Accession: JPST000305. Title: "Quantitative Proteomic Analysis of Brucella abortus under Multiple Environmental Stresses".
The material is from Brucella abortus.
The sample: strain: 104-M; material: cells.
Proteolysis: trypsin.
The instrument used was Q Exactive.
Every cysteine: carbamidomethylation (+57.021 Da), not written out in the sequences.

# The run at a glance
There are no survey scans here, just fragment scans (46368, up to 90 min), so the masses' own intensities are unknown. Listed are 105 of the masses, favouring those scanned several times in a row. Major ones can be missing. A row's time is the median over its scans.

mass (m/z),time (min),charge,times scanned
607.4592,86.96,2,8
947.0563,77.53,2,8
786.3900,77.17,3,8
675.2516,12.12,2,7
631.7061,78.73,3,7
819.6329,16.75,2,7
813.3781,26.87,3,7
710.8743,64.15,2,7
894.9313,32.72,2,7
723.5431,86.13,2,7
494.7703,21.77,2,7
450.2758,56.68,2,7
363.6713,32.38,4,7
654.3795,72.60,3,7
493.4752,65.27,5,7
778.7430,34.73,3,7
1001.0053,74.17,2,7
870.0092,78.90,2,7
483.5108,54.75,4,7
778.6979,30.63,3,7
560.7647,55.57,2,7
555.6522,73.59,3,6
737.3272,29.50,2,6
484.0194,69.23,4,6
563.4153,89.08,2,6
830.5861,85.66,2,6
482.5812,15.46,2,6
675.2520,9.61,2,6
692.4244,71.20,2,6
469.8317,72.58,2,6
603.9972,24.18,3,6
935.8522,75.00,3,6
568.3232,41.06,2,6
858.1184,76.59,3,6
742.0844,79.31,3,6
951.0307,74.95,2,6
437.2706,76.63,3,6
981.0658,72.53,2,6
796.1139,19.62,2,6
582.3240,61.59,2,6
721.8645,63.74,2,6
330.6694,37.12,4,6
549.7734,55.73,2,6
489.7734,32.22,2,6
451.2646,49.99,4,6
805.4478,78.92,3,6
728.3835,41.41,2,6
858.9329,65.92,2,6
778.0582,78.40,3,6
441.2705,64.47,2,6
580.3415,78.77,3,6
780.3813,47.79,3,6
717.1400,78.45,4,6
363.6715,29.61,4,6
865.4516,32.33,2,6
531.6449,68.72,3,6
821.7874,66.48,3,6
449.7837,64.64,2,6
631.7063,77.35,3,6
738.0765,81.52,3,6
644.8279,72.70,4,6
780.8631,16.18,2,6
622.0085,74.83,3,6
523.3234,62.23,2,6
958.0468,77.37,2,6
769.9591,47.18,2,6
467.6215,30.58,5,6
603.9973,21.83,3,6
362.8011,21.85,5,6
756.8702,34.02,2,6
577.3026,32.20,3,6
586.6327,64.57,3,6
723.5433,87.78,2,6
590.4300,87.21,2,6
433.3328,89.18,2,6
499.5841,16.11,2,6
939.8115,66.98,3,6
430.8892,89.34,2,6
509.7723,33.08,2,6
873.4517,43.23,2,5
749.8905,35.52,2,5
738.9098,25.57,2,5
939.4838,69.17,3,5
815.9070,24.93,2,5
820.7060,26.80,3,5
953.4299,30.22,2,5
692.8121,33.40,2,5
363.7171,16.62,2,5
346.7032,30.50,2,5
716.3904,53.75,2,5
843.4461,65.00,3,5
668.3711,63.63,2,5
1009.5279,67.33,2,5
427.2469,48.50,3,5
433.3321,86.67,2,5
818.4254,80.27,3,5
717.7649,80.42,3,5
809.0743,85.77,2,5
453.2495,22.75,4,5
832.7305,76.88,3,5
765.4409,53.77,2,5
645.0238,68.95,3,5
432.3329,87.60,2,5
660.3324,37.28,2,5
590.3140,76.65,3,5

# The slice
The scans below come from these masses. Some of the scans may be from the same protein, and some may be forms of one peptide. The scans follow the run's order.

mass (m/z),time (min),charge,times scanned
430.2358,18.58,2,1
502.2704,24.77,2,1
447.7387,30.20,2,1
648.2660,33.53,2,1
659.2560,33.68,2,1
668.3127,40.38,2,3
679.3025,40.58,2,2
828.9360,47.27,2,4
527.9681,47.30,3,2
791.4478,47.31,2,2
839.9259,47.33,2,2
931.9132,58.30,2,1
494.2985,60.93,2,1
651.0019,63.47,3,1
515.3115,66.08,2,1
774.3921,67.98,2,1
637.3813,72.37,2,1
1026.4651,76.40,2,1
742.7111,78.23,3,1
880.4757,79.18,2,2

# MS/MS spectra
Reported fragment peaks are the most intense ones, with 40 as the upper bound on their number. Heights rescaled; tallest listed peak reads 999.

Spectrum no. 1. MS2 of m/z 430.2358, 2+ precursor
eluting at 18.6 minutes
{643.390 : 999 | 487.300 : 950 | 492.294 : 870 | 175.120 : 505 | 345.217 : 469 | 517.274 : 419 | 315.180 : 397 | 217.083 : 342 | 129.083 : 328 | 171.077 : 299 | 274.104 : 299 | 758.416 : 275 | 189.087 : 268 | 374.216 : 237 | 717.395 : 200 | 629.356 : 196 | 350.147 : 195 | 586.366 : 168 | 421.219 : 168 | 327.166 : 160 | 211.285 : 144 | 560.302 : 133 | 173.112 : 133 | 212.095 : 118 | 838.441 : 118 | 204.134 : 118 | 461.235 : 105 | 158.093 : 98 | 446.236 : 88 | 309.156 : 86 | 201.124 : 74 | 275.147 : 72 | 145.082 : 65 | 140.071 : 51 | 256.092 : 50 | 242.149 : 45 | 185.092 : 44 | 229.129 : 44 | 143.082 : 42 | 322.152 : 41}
What each peak is:
y1	175.120
y3	374.216
y4	487.300
y5	586.366
y6	643.390
y7	758.416
b2	217.083
b3	274.104
y1-NH3	158.093
y2-NH3	229.129
b3-H2O	256.092
a2	189.087
internal IQ	242.149
Possible identities:
#1 TDGVIQAR (99%)
Protein: CydB, cytochrome d ubiquinol oxidase, subunit II (cydB, F8WJS6)

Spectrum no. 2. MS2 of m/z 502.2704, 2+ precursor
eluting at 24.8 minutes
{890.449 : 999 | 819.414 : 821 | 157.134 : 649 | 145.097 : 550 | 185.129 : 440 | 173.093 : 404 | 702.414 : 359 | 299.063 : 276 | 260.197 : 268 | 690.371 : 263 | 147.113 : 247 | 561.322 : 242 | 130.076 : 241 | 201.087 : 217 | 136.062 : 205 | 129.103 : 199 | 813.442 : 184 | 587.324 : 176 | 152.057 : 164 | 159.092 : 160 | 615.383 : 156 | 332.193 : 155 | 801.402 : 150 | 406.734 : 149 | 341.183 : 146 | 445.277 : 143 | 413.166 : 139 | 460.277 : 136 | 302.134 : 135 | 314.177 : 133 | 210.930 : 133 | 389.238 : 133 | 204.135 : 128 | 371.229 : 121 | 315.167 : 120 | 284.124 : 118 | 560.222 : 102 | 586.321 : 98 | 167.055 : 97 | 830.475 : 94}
What each peak is:
y1	147.113
y2	260.197
y3	389.238
y4	460.277
y5	561.322
y6	690.371
y7	819.414
y8	890.449
b2	185.129
b3	314.177
y1-H2O	129.103
y3-H2O	371.229
y7-H2O	801.402
a2	157.134
internal AE	201.087
internal ETA-H2O	284.124
internal ETA	302.134
Possible identities:
#1 IAEETAELK (99%)
Protein: Nucleoside triphosphate pyrophosphohydrolase (BruAb1_1072, Q57D69)
Probable co-eluting peptide: TAQSGLLQGK, charge 2, m/z 501.78; its peaks: b2 173.093, y2 204.135, y3 332.193, y4 445.277, y6 615.383, y7 702.414, y8 830.475

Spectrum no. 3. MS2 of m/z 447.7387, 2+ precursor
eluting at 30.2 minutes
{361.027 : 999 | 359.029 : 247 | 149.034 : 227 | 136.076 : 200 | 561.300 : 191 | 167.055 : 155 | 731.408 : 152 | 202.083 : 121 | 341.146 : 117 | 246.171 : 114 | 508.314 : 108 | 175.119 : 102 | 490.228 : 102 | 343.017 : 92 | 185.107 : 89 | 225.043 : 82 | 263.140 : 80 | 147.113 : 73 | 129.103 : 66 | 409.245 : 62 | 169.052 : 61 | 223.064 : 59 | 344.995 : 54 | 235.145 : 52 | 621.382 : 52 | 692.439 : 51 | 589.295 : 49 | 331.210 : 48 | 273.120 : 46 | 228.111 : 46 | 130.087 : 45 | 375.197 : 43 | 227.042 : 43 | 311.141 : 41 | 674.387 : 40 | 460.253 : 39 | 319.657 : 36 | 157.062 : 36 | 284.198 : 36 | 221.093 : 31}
What each peak is:
y1	175.119
y3	331.210
y4	460.253
y5	561.300
y6	674.387
y7	731.408
b2	221.093
imm(Y)	136.076
Possible identities:
#1 YGITEGVR (99%)
Protein: Metallo-beta-lactamase family protein (BruAb1_1508, Q57BZ8)
Probable co-eluting peptide: SNAIVYVK, charge 2, m/z 447.26; its peaks: y1 147.113, b2 202.083, b3 273.120, y3 409.245, y4 508.314, y6 692.439

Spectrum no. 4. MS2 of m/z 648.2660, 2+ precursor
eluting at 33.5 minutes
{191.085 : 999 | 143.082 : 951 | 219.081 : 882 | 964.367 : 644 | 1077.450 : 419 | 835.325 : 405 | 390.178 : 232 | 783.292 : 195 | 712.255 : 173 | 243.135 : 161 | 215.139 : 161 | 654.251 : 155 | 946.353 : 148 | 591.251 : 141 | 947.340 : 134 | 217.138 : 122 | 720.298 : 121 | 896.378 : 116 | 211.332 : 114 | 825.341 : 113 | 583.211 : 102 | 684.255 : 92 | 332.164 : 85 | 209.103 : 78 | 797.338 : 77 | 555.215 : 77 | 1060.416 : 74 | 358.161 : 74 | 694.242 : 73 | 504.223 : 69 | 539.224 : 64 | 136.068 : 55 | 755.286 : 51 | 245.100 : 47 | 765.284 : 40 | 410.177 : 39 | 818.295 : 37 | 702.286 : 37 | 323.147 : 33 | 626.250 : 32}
What each peak is:
y3	390.178
y4	504.223
y5	591.251
y6	720.298
y7	835.325
y8	964.367
y9	1077.450
y9(2+)	539.224
b2	219.081
b3	332.164
y6-H2O	702.286
y7-NH3	818.295
y8-H2O	946.353
y8-NH3	947.340
y9-NH3	1060.416
a2	191.085
internal HA	209.103
internal IE-CO	215.139
internal IE	243.135
internal NHA	323.147
internal IED	358.161
internal SNHA	410.177
Possible identities:
#1 SMIEDESNHAY (99%)
Protein: CydB, cytochrome d ubiquinol oxidase, subunit II (cydB, F8WJS6)

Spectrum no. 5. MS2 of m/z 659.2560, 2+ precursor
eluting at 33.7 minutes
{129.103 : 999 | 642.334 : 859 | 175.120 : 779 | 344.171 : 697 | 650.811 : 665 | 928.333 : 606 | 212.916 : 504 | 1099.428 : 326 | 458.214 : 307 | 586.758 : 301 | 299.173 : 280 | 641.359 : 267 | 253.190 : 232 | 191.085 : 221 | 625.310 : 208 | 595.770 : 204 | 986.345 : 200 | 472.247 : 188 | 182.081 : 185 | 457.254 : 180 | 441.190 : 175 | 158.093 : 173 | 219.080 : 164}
What each peak is:
y1	182.081
y8	986.345
y9	1099.428
b2	219.080
b8	928.333
a2	191.085
Possible identities:
#1 SMIEDESNHAY plus a sodium ion in place of a proton (+21.982 Da), site not determined (40%)
Protein: CydB, cytochrome d ubiquinol oxidase, subunit II (cydB, F8WJS6), if the peptide is right

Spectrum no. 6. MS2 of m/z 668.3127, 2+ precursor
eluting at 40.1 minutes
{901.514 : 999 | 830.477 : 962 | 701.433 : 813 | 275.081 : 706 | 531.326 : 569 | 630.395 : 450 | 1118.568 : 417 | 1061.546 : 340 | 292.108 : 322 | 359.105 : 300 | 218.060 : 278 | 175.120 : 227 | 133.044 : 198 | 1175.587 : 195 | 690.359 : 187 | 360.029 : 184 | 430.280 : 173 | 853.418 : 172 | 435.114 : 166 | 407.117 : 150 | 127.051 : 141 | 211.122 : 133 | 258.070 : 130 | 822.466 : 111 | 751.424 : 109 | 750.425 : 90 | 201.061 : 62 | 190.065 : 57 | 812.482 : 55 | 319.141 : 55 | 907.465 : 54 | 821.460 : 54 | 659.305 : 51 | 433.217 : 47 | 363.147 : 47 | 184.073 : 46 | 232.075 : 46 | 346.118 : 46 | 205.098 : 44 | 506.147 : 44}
What each peak is:
y1	175.120
y4	430.280
y5	531.326
y6	630.395
y7	701.433
y8	830.477
y9	901.514
y10	1061.546
y11	1118.568
y12	1175.587
b2	218.060
b3	275.081
b4	435.114
b5	506.147
a1	133.044
a2	190.065
a4	407.117
parent-H2O(2+)	659.305
internal CA	232.075
internal GGCA	346.118
Possible identities:
#1 CGGCAEAVTAALR (99%)
Protein: Heavy-metal-associated domain protein (BruAb1_0951, Q57DH0)

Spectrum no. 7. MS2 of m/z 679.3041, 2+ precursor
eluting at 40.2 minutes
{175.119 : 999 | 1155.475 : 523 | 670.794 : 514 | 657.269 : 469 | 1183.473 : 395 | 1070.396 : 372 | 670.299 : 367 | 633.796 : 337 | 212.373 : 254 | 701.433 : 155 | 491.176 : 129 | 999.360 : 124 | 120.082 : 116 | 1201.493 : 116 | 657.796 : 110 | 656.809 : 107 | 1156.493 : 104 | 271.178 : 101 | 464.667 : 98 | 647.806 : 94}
What each peak is: nothing assigned
Possible identities: not identified

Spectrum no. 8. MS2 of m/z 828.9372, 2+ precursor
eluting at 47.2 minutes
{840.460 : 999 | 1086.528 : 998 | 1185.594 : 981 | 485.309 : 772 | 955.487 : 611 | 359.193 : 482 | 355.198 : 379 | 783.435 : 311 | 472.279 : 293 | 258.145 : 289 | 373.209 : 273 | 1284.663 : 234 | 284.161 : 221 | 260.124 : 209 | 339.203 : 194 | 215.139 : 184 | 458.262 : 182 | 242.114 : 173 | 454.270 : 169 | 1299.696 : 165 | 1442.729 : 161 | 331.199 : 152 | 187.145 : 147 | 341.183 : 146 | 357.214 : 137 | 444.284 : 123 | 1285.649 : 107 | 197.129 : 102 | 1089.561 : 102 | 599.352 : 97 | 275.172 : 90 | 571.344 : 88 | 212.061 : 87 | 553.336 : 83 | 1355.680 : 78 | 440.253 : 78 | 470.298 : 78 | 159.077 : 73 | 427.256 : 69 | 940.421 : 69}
What each peak is:
y2	275.172
y4	485.309
y5	599.352
y7	783.435
y8	840.460
y9	955.487
y10	1086.528
y11	1185.594
y12	1284.663
y14	1442.729
b2	215.139
b4	373.209
b5	472.279
b6	571.344
y2-NH3	258.145
b2-H2O	197.129
b3-H2O	284.161
b4-H2O	355.198
b5-H2O	454.270
b6-H2O	553.336
a2	187.145
a5	444.284
internal SA	159.077
internal GPS	242.114
internal TSA	260.124
internal PLQ	339.203
internal SAVV	357.214
internal TSAV	359.193
Possible identities:
#1 ITSAVVMDGPSNPLQK (99%)
Protein: CydB, cytochrome d ubiquinol oxidase, subunit II (cydB, F8WJS6)

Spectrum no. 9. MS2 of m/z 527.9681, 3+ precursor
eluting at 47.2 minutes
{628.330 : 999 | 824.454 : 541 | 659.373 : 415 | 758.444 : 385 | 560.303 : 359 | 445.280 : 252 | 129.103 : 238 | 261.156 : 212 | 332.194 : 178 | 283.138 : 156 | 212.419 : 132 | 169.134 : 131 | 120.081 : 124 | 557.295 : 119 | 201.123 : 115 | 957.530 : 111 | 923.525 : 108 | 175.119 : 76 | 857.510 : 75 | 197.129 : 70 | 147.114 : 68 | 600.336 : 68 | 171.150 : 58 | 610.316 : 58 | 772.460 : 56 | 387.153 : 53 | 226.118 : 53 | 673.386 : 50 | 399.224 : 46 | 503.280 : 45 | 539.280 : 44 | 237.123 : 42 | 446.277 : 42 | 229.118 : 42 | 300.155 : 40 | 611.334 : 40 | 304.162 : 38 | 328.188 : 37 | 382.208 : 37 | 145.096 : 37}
What each peak is:
y1	147.114
y2	261.156
y3	332.194
y4	445.280
y5	560.303
y6	659.373
y7	758.444
y8	857.510
b5	557.295
b6	628.330
b8	824.454
b9	923.525
y1-H2O	129.103
b5-H2O	539.280
b6-H2O	610.316
b10-NH3(2+)	503.280
a6	600.336
internal PV-CO	169.134
internal PV	197.129
internal LD-CO	201.123
internal LD	229.118
internal LDA	300.155
internal VDL	328.188
internal DAEA	387.153
internal VDLA	399.224
Possible identities:
#1 KLDAEAPVVVDLANK (99%)
Protein: Heavy-metal-associated domain protein (BruAb1_0951, Q57DH0)

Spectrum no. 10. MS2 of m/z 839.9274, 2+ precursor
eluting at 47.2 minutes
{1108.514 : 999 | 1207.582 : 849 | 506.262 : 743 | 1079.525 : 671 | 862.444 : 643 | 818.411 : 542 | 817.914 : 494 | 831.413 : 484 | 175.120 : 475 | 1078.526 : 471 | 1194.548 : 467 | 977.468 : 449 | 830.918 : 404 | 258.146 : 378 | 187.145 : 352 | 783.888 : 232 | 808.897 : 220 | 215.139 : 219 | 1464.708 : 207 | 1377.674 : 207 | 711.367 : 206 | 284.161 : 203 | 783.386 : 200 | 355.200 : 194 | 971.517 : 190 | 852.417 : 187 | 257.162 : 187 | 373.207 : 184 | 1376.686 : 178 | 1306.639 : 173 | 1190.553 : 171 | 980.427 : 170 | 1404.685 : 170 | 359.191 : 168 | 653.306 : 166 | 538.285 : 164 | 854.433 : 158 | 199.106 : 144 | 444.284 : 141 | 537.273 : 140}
Compared with scan 8, the neutral mass is about 21.98 Da heavier. Shared peaks include that scan's b2 and b4. Moved by the same mass: scan 8's y9 to 977.468, y10 to 1108.514, y11 to 1207.582, y12 to 1306.639, y14 to 1464.708.
What each peak is:
y9	977.468
y10	1108.514
y11	1207.582
y12	1306.639
y13	1377.674
y14	1464.708
y15(2+)	783.386
b2	215.139
b4	373.207
b12	1194.548
b14	1404.685
y2-H2O	257.162
y2-NH3	258.146
y11-NH3	1190.553
b3-H2O	284.161
b4-H2O	355.200
a2	187.145
a14	1376.686
parent-H2O(2+)	830.918
parent-NH3(2+)	831.413
internal TSAV	359.191
y15(2+) iso1	783.888
Possible identities:
#1 ITSAVVMDGPSNPLQK, carrying a sodium ion in place of a proton (+21.982 Da) at an undetermined site (90%)
Protein: CydB, cytochrome d ubiquinol oxidase, subunit II (cydB, F8WJS6)

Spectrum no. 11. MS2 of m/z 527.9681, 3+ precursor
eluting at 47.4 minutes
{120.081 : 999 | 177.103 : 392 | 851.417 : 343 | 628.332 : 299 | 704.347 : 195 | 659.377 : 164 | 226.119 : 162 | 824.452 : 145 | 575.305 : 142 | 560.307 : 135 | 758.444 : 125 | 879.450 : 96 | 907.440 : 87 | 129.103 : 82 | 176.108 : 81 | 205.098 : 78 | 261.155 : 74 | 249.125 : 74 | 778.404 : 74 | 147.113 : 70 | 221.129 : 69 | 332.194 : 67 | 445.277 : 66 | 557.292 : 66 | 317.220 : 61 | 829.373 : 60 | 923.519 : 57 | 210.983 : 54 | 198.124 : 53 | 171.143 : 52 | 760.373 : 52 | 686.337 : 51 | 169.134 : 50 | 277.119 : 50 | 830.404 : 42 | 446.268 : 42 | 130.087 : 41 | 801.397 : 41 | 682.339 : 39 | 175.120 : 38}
Same precursor as scan 9 and at about the same time. The peaks in common include that scan's b9, y1, y2, y3, y4, y5, y6 and y7.
What each peak is:
y1	147.113
y2	261.155
y3	332.194
y4	445.277
y5	560.307
y6	659.377
y7	758.444
b5	557.292
b6	628.332
b8	824.452
b9	923.519
y1-H2O	129.103
y1-NH3	130.087
Possible identities:
#1 KLDAEAPVVVDLANK (99%)
Protein: Heavy-metal-associated domain protein (BruAb1_0951, Q57DH0)
Probable co-eluting peptide: GFFEEEGIK, charge 2, m/z 528.26; its peaks: b2 205.098, y3 317.220, y5 575.305, y6 704.347, y7 851.417

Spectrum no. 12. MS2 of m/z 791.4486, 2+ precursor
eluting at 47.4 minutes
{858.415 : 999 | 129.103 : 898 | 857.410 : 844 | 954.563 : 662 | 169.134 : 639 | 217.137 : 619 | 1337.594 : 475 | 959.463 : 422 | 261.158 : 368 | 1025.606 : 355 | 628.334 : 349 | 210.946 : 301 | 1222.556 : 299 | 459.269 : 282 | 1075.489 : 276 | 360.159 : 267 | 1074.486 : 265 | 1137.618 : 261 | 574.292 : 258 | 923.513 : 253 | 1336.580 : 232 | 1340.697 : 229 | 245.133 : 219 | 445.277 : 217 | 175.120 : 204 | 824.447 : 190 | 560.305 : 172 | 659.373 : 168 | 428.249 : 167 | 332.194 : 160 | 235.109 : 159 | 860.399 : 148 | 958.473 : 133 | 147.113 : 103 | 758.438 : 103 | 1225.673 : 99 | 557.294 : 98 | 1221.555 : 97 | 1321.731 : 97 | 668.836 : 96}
Same neutral mass as scan 9, at another charge and at about the same time. Shared peaks include scan 9's b9, y1, y2, y3, y4, y5, y6 and y7.
What each peak is:
y1	147.113
y2	261.158
y3	332.194
y4	445.277
y5	560.305
y6	659.373
y7	758.438
y9	954.563
y10	1025.606
y12	1225.673
y13	1340.697
b4	428.249
b5	557.294
b6	628.334
b8	824.447
b9	923.513
b11	1137.618
b13	1321.731
y1-H2O	129.103
Possible identities:
#1 KLDAEAPVVVDLANK (99%)
Protein: Heavy-metal-associated domain protein (BruAb1_0951, Q57DH0)
Probable co-eluting peptide: IMDFDTPADDNVAR, charge 2, m/z 790.36; its peaks: y1 175.120, b2 245.133, b3 360.159, y4 459.269, y5 574.292, y8 857.410

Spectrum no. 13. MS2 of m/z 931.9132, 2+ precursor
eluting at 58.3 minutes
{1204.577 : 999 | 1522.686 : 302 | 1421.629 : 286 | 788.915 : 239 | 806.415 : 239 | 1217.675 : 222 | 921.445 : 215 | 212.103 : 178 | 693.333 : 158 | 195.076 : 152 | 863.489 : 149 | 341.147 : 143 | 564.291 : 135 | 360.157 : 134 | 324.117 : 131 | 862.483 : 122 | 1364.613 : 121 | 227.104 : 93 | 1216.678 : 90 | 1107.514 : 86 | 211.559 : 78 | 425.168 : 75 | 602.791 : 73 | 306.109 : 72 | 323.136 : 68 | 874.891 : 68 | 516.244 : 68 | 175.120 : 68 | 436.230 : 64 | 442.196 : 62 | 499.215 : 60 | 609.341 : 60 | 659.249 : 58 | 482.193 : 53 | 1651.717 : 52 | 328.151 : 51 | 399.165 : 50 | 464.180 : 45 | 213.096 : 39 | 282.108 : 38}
What each peak is:
y1	175.120
y3	436.230
y4	564.291
y5	693.333
y6	806.415
y7	921.445
y8	1107.514
y9	1204.577
y9(2+)	602.791
y10	1364.613
y11	1421.629
y12	1522.686
y13	1651.717
y14(2+)	874.891
b2	212.103
b3	341.147
b4	442.196
b5	499.215
b6	659.249
b2-NH3	195.076
b3-H2O	323.136
b3-NH3	324.117
b4-NH3	425.168
b5-NH3	482.193
internal PE	227.104
internal PET	328.151
internal PWD	399.165
Possible identities:
#1 NPETGCPWDIEQNFR (99%)
Protein: Nucleoside triphosphate pyrophosphohydrolase (BruAb1_1072, Q57D69)

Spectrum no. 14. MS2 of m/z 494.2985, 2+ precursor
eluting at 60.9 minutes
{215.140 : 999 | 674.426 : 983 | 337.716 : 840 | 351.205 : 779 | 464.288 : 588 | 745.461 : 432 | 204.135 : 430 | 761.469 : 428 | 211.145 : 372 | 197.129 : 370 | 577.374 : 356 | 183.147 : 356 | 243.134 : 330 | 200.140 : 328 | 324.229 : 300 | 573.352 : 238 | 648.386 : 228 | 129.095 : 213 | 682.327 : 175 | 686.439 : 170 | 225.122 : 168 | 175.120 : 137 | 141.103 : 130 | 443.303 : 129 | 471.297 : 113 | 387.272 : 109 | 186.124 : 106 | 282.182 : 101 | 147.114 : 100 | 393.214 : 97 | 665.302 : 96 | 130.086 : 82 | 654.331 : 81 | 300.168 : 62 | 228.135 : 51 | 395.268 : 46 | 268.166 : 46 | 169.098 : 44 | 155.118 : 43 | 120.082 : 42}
What each peak is:
y1	147.114
y2	204.135
y3	351.205
y4	464.288
y5	577.374
y6	674.426
y6(2+)	337.716
y7	745.461
b2	243.134
y1-NH3	130.086
y2-H2O	186.124
b2-H2O	225.122
b4-H2O	393.214
a2	215.140
internal AP-CO	141.103
internal AP	169.098
internal PL	211.145
internal LAP	282.182
internal PLL	324.229
internal LAPL	395.268
internal PLLF	471.297
imm(F)	120.082
Possible identities:
#1 ELAPLLFGK (99%)
Protein: CydB, cytochrome d ubiquinol oxidase, subunit II (cydB, F8WJS6)
Probable co-eluting peptide: QDRPNAILWLVR, charge 3, m/z 494.29; its peaks: y1 175.120, y3 387.272, y4 573.352, b6 682.327, y5 686.439

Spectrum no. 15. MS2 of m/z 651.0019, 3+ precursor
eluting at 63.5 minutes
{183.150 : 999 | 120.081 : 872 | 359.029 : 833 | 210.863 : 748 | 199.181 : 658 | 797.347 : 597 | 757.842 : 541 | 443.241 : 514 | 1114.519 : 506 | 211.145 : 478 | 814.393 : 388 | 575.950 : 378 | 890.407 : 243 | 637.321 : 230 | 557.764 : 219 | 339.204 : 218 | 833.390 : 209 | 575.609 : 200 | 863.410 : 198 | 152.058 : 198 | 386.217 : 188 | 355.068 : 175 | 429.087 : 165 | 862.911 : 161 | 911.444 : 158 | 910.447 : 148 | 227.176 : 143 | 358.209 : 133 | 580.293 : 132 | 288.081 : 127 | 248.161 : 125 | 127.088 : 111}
What each peak is:
y4	386.217
y5	443.241
y6	580.293
y7	637.321
y8	797.347
y9	910.447
y11	1114.519
y11(2+)	557.764
y15(2+)	757.842
y16(2+)	814.393
y17(2+)	862.911
y17(3+)	575.609
b2	227.176
a2	199.181
internal LP-CO	183.150
internal LP	211.145
internal GDD	288.081
imm(F)	120.081
y17(2+) iso1	863.410
y9 iso1	911.444
Possible identities:
#1 LLPLGDDIGFICGHGPGGR (99%)
Protein: Metallo-beta-lactamase family protein (BruAb1_1508, Q57BZ8)

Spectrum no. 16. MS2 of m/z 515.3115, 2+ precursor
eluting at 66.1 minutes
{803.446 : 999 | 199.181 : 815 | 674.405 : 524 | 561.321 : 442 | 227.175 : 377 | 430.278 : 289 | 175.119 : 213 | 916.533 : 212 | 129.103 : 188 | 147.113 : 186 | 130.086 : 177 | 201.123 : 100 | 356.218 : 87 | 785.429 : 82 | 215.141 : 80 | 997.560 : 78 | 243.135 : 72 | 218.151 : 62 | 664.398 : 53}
What each peak is:
y1	175.119
y4	430.278
y5	561.321
y6	674.405
y7	803.446
y8	916.533
b2	227.175
b3	356.218
y7-H2O	785.429
a2	199.181
internal LE-CO	215.141
internal LE	243.135
Possible identities:
#1 LLEIMAALR (99%)
Protein: Nucleoside triphosphate pyrophosphohydrolase (BruAb1_1072, Q57D69)

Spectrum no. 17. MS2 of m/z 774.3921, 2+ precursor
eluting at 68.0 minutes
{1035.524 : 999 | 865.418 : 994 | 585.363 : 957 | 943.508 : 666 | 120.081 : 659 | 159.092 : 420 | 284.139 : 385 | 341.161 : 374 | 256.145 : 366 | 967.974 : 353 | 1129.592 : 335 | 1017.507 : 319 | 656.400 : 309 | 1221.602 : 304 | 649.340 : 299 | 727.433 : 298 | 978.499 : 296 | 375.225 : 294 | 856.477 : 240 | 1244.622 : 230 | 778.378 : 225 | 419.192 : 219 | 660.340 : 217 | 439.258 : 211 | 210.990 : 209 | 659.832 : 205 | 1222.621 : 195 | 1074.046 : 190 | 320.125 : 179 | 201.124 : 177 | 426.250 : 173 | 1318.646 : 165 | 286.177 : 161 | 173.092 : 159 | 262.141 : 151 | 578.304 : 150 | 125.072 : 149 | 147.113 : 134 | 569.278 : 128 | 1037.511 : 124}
What each peak is:
y1	147.113
y2	262.141
y3	375.225
y5	585.363
y6	656.400
y7	727.433
y8	856.477
y9	943.508
y10	1129.592
y11	1244.622
b4	419.192
internal GFD	320.125
internal PILD	439.258
imm(F)	120.081
imm(W)	159.092
Possible identities:
#1 VGFDWSEAAPILDK (99%)
Protein: Nucleoside triphosphate pyrophosphohydrolase (BruAb1_1072, Q57D69)

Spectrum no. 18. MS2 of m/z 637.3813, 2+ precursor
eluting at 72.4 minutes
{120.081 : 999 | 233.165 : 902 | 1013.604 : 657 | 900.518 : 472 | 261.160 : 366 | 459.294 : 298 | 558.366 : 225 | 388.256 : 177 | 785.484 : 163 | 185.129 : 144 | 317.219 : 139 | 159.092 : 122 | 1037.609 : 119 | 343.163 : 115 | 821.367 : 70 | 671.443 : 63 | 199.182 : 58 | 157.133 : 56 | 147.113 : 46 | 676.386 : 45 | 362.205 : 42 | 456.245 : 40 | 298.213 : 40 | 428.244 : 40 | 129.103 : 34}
What each peak is:
y1	147.113
y3	317.219
y4	388.256
y5	459.294
y6	558.366
y7	671.443
y8	785.484
y9	900.518
y10	1013.604
b2	261.160
y1-H2O	129.103
a2	233.165
internal LDN	343.163
internal LLDN	456.245
imm(F)	120.081
Possible identities:
#1 FLLDNLVAAGLK (99%)
Protein: Metallo-beta-lactamase family protein (BruAb1_1508, Q57BZ8)

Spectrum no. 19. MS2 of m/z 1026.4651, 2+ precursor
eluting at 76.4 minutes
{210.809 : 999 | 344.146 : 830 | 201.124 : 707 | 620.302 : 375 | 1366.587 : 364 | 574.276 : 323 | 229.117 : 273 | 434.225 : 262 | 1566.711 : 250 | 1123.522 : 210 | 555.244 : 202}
What each peak is:
y4	434.225
y5	620.302
y11	1366.587
y13	1566.711
b2	229.117
b3	344.146
b6-H2O	555.244
a2	201.124
Possible identities:
#1 DLDAASLDEMEEIWSEAK (90%)
Protein: Nucleoside triphosphate pyrophosphohydrolase (BruAb1_1072, Q57D69)

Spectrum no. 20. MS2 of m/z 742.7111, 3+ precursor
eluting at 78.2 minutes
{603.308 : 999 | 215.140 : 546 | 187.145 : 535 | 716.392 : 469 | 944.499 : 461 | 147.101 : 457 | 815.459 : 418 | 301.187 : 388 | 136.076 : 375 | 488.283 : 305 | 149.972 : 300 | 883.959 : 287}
What each peak is:
y4	488.283
y5	603.308
y6	716.392
y7	815.459
y8	944.499
b2	215.140
a2	187.145
imm(Y)	136.076
Possible identities:
#1 TIAPYTLEETYEVLDAIER (90%)
Protein: Nucleoside triphosphate pyrophosphohydrolase (BruAb1_1072, Q57D69)

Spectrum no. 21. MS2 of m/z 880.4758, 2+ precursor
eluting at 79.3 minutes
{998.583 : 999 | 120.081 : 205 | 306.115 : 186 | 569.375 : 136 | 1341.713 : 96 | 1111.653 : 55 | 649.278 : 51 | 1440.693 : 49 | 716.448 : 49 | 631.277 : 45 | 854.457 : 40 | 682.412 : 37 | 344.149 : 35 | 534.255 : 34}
What each peak is:
y5	569.375
y6	716.448
y9	998.583
y10	1111.653
y12	1341.713
b5	534.255
b6	649.278
b6-H2O	631.277
imm(F)	120.081
Possible identities:
#1 TGFLDDIPNAFPALLR (90%)
Protein: Nucleoside triphosphate pyrophosphohydrolase (BruAb1_1072, Q57D69)

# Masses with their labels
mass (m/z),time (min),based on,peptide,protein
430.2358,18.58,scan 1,TDGVIQAR,cydB
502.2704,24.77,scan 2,IAEETAELK,Nucleoside triphosphate pyrophosphohydrolase (Q57D69)
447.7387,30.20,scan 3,YGITEGVR,Metallo-beta-lactamase family protein (Q57BZ8)
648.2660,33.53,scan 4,SMIEDESNHAY,cydB
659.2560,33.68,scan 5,SMIEDESNHAY + a sodium ion in place of a proton (+21.982 Da) (site open) (only a guess),"cydB, if the peptide is right"
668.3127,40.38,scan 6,CGGCAEAVTAALR,Heavy-metal-associated domain protein (Q57DH0)
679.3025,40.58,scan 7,unassigned,-
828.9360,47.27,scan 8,ITSAVVMDGPSNPLQK,cydB
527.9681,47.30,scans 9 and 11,KLDAEAPVVVDLANK,Heavy-metal-associated domain protein (Q57DH0)
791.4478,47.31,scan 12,KLDAEAPVVVDLANK,Heavy-metal-associated domain protein (Q57DH0)
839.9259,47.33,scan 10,ITSAVVMDGPSNPLQK with a sodium ion in place of a proton (+21.982 Da) (unlocalised),cydB
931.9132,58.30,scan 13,NPETGCPWDIEQNFR,Nucleoside triphosphate pyrophosphohydrolase (Q57D69)
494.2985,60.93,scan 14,ELAPLLFGK,cydB
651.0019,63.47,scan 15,LLPLGDDIGFICGHGPGGR,Metallo-beta-lactamase family protein (Q57BZ8)
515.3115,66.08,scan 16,LLEIMAALR,Nucleoside triphosphate pyrophosphohydrolase (Q57D69)
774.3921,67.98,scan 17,VGFDWSEAAPILDK,Nucleoside triphosphate pyrophosphohydrolase (Q57D69)
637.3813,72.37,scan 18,FLLDNLVAAGLK,Metallo-beta-lactamase family protein (Q57BZ8)
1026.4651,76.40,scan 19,DLDAASLDEMEEIWSEAK,Nucleoside triphosphate pyrophosphohydrolase (Q57D69)
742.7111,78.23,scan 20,TIAPYTLEETYEVLDAIER,Nucleoside triphosphate pyrophosphohydrolase (Q57D69)
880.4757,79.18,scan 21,TGFLDDIPNAFPALLR,Nucleoside triphosphate pyrophosphohydrolase (Q57D69)

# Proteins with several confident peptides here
- Scans 1, 4, 8, 10 and 14: 4 peptides of CydB, cytochrome d ubiquinol oxidase, subunit II (cydB, F8WJS6). These scans cover residues 197-204, 236-251, 293-301 and 374-384 of its 384 residues. Scan 5 may belong here too.
- Scans 2, 13, 16, 17, 19, 20 and 21: 7 peptides of Nucleoside triphosphate pyrophosphohydrolase (BruAb1_1072, Q57D69). These scans cover residues 10-52, 144-159, 170-192 and 253-270 of its 274 residues.
- Scans 3, 15 and 18: 3 peptides of Metallo-beta-lactamase family protein (BruAb1_1508, Q57BZ8). These scans cover residues 88-107 and 183-201 of its 218 residues.
- Scans 6, 9, 11 and 12: 2 peptides of Heavy-metal-associated domain protein (BruAb1_0951, Q57DH0). These scans cover residues 11-38 of its 66 residues.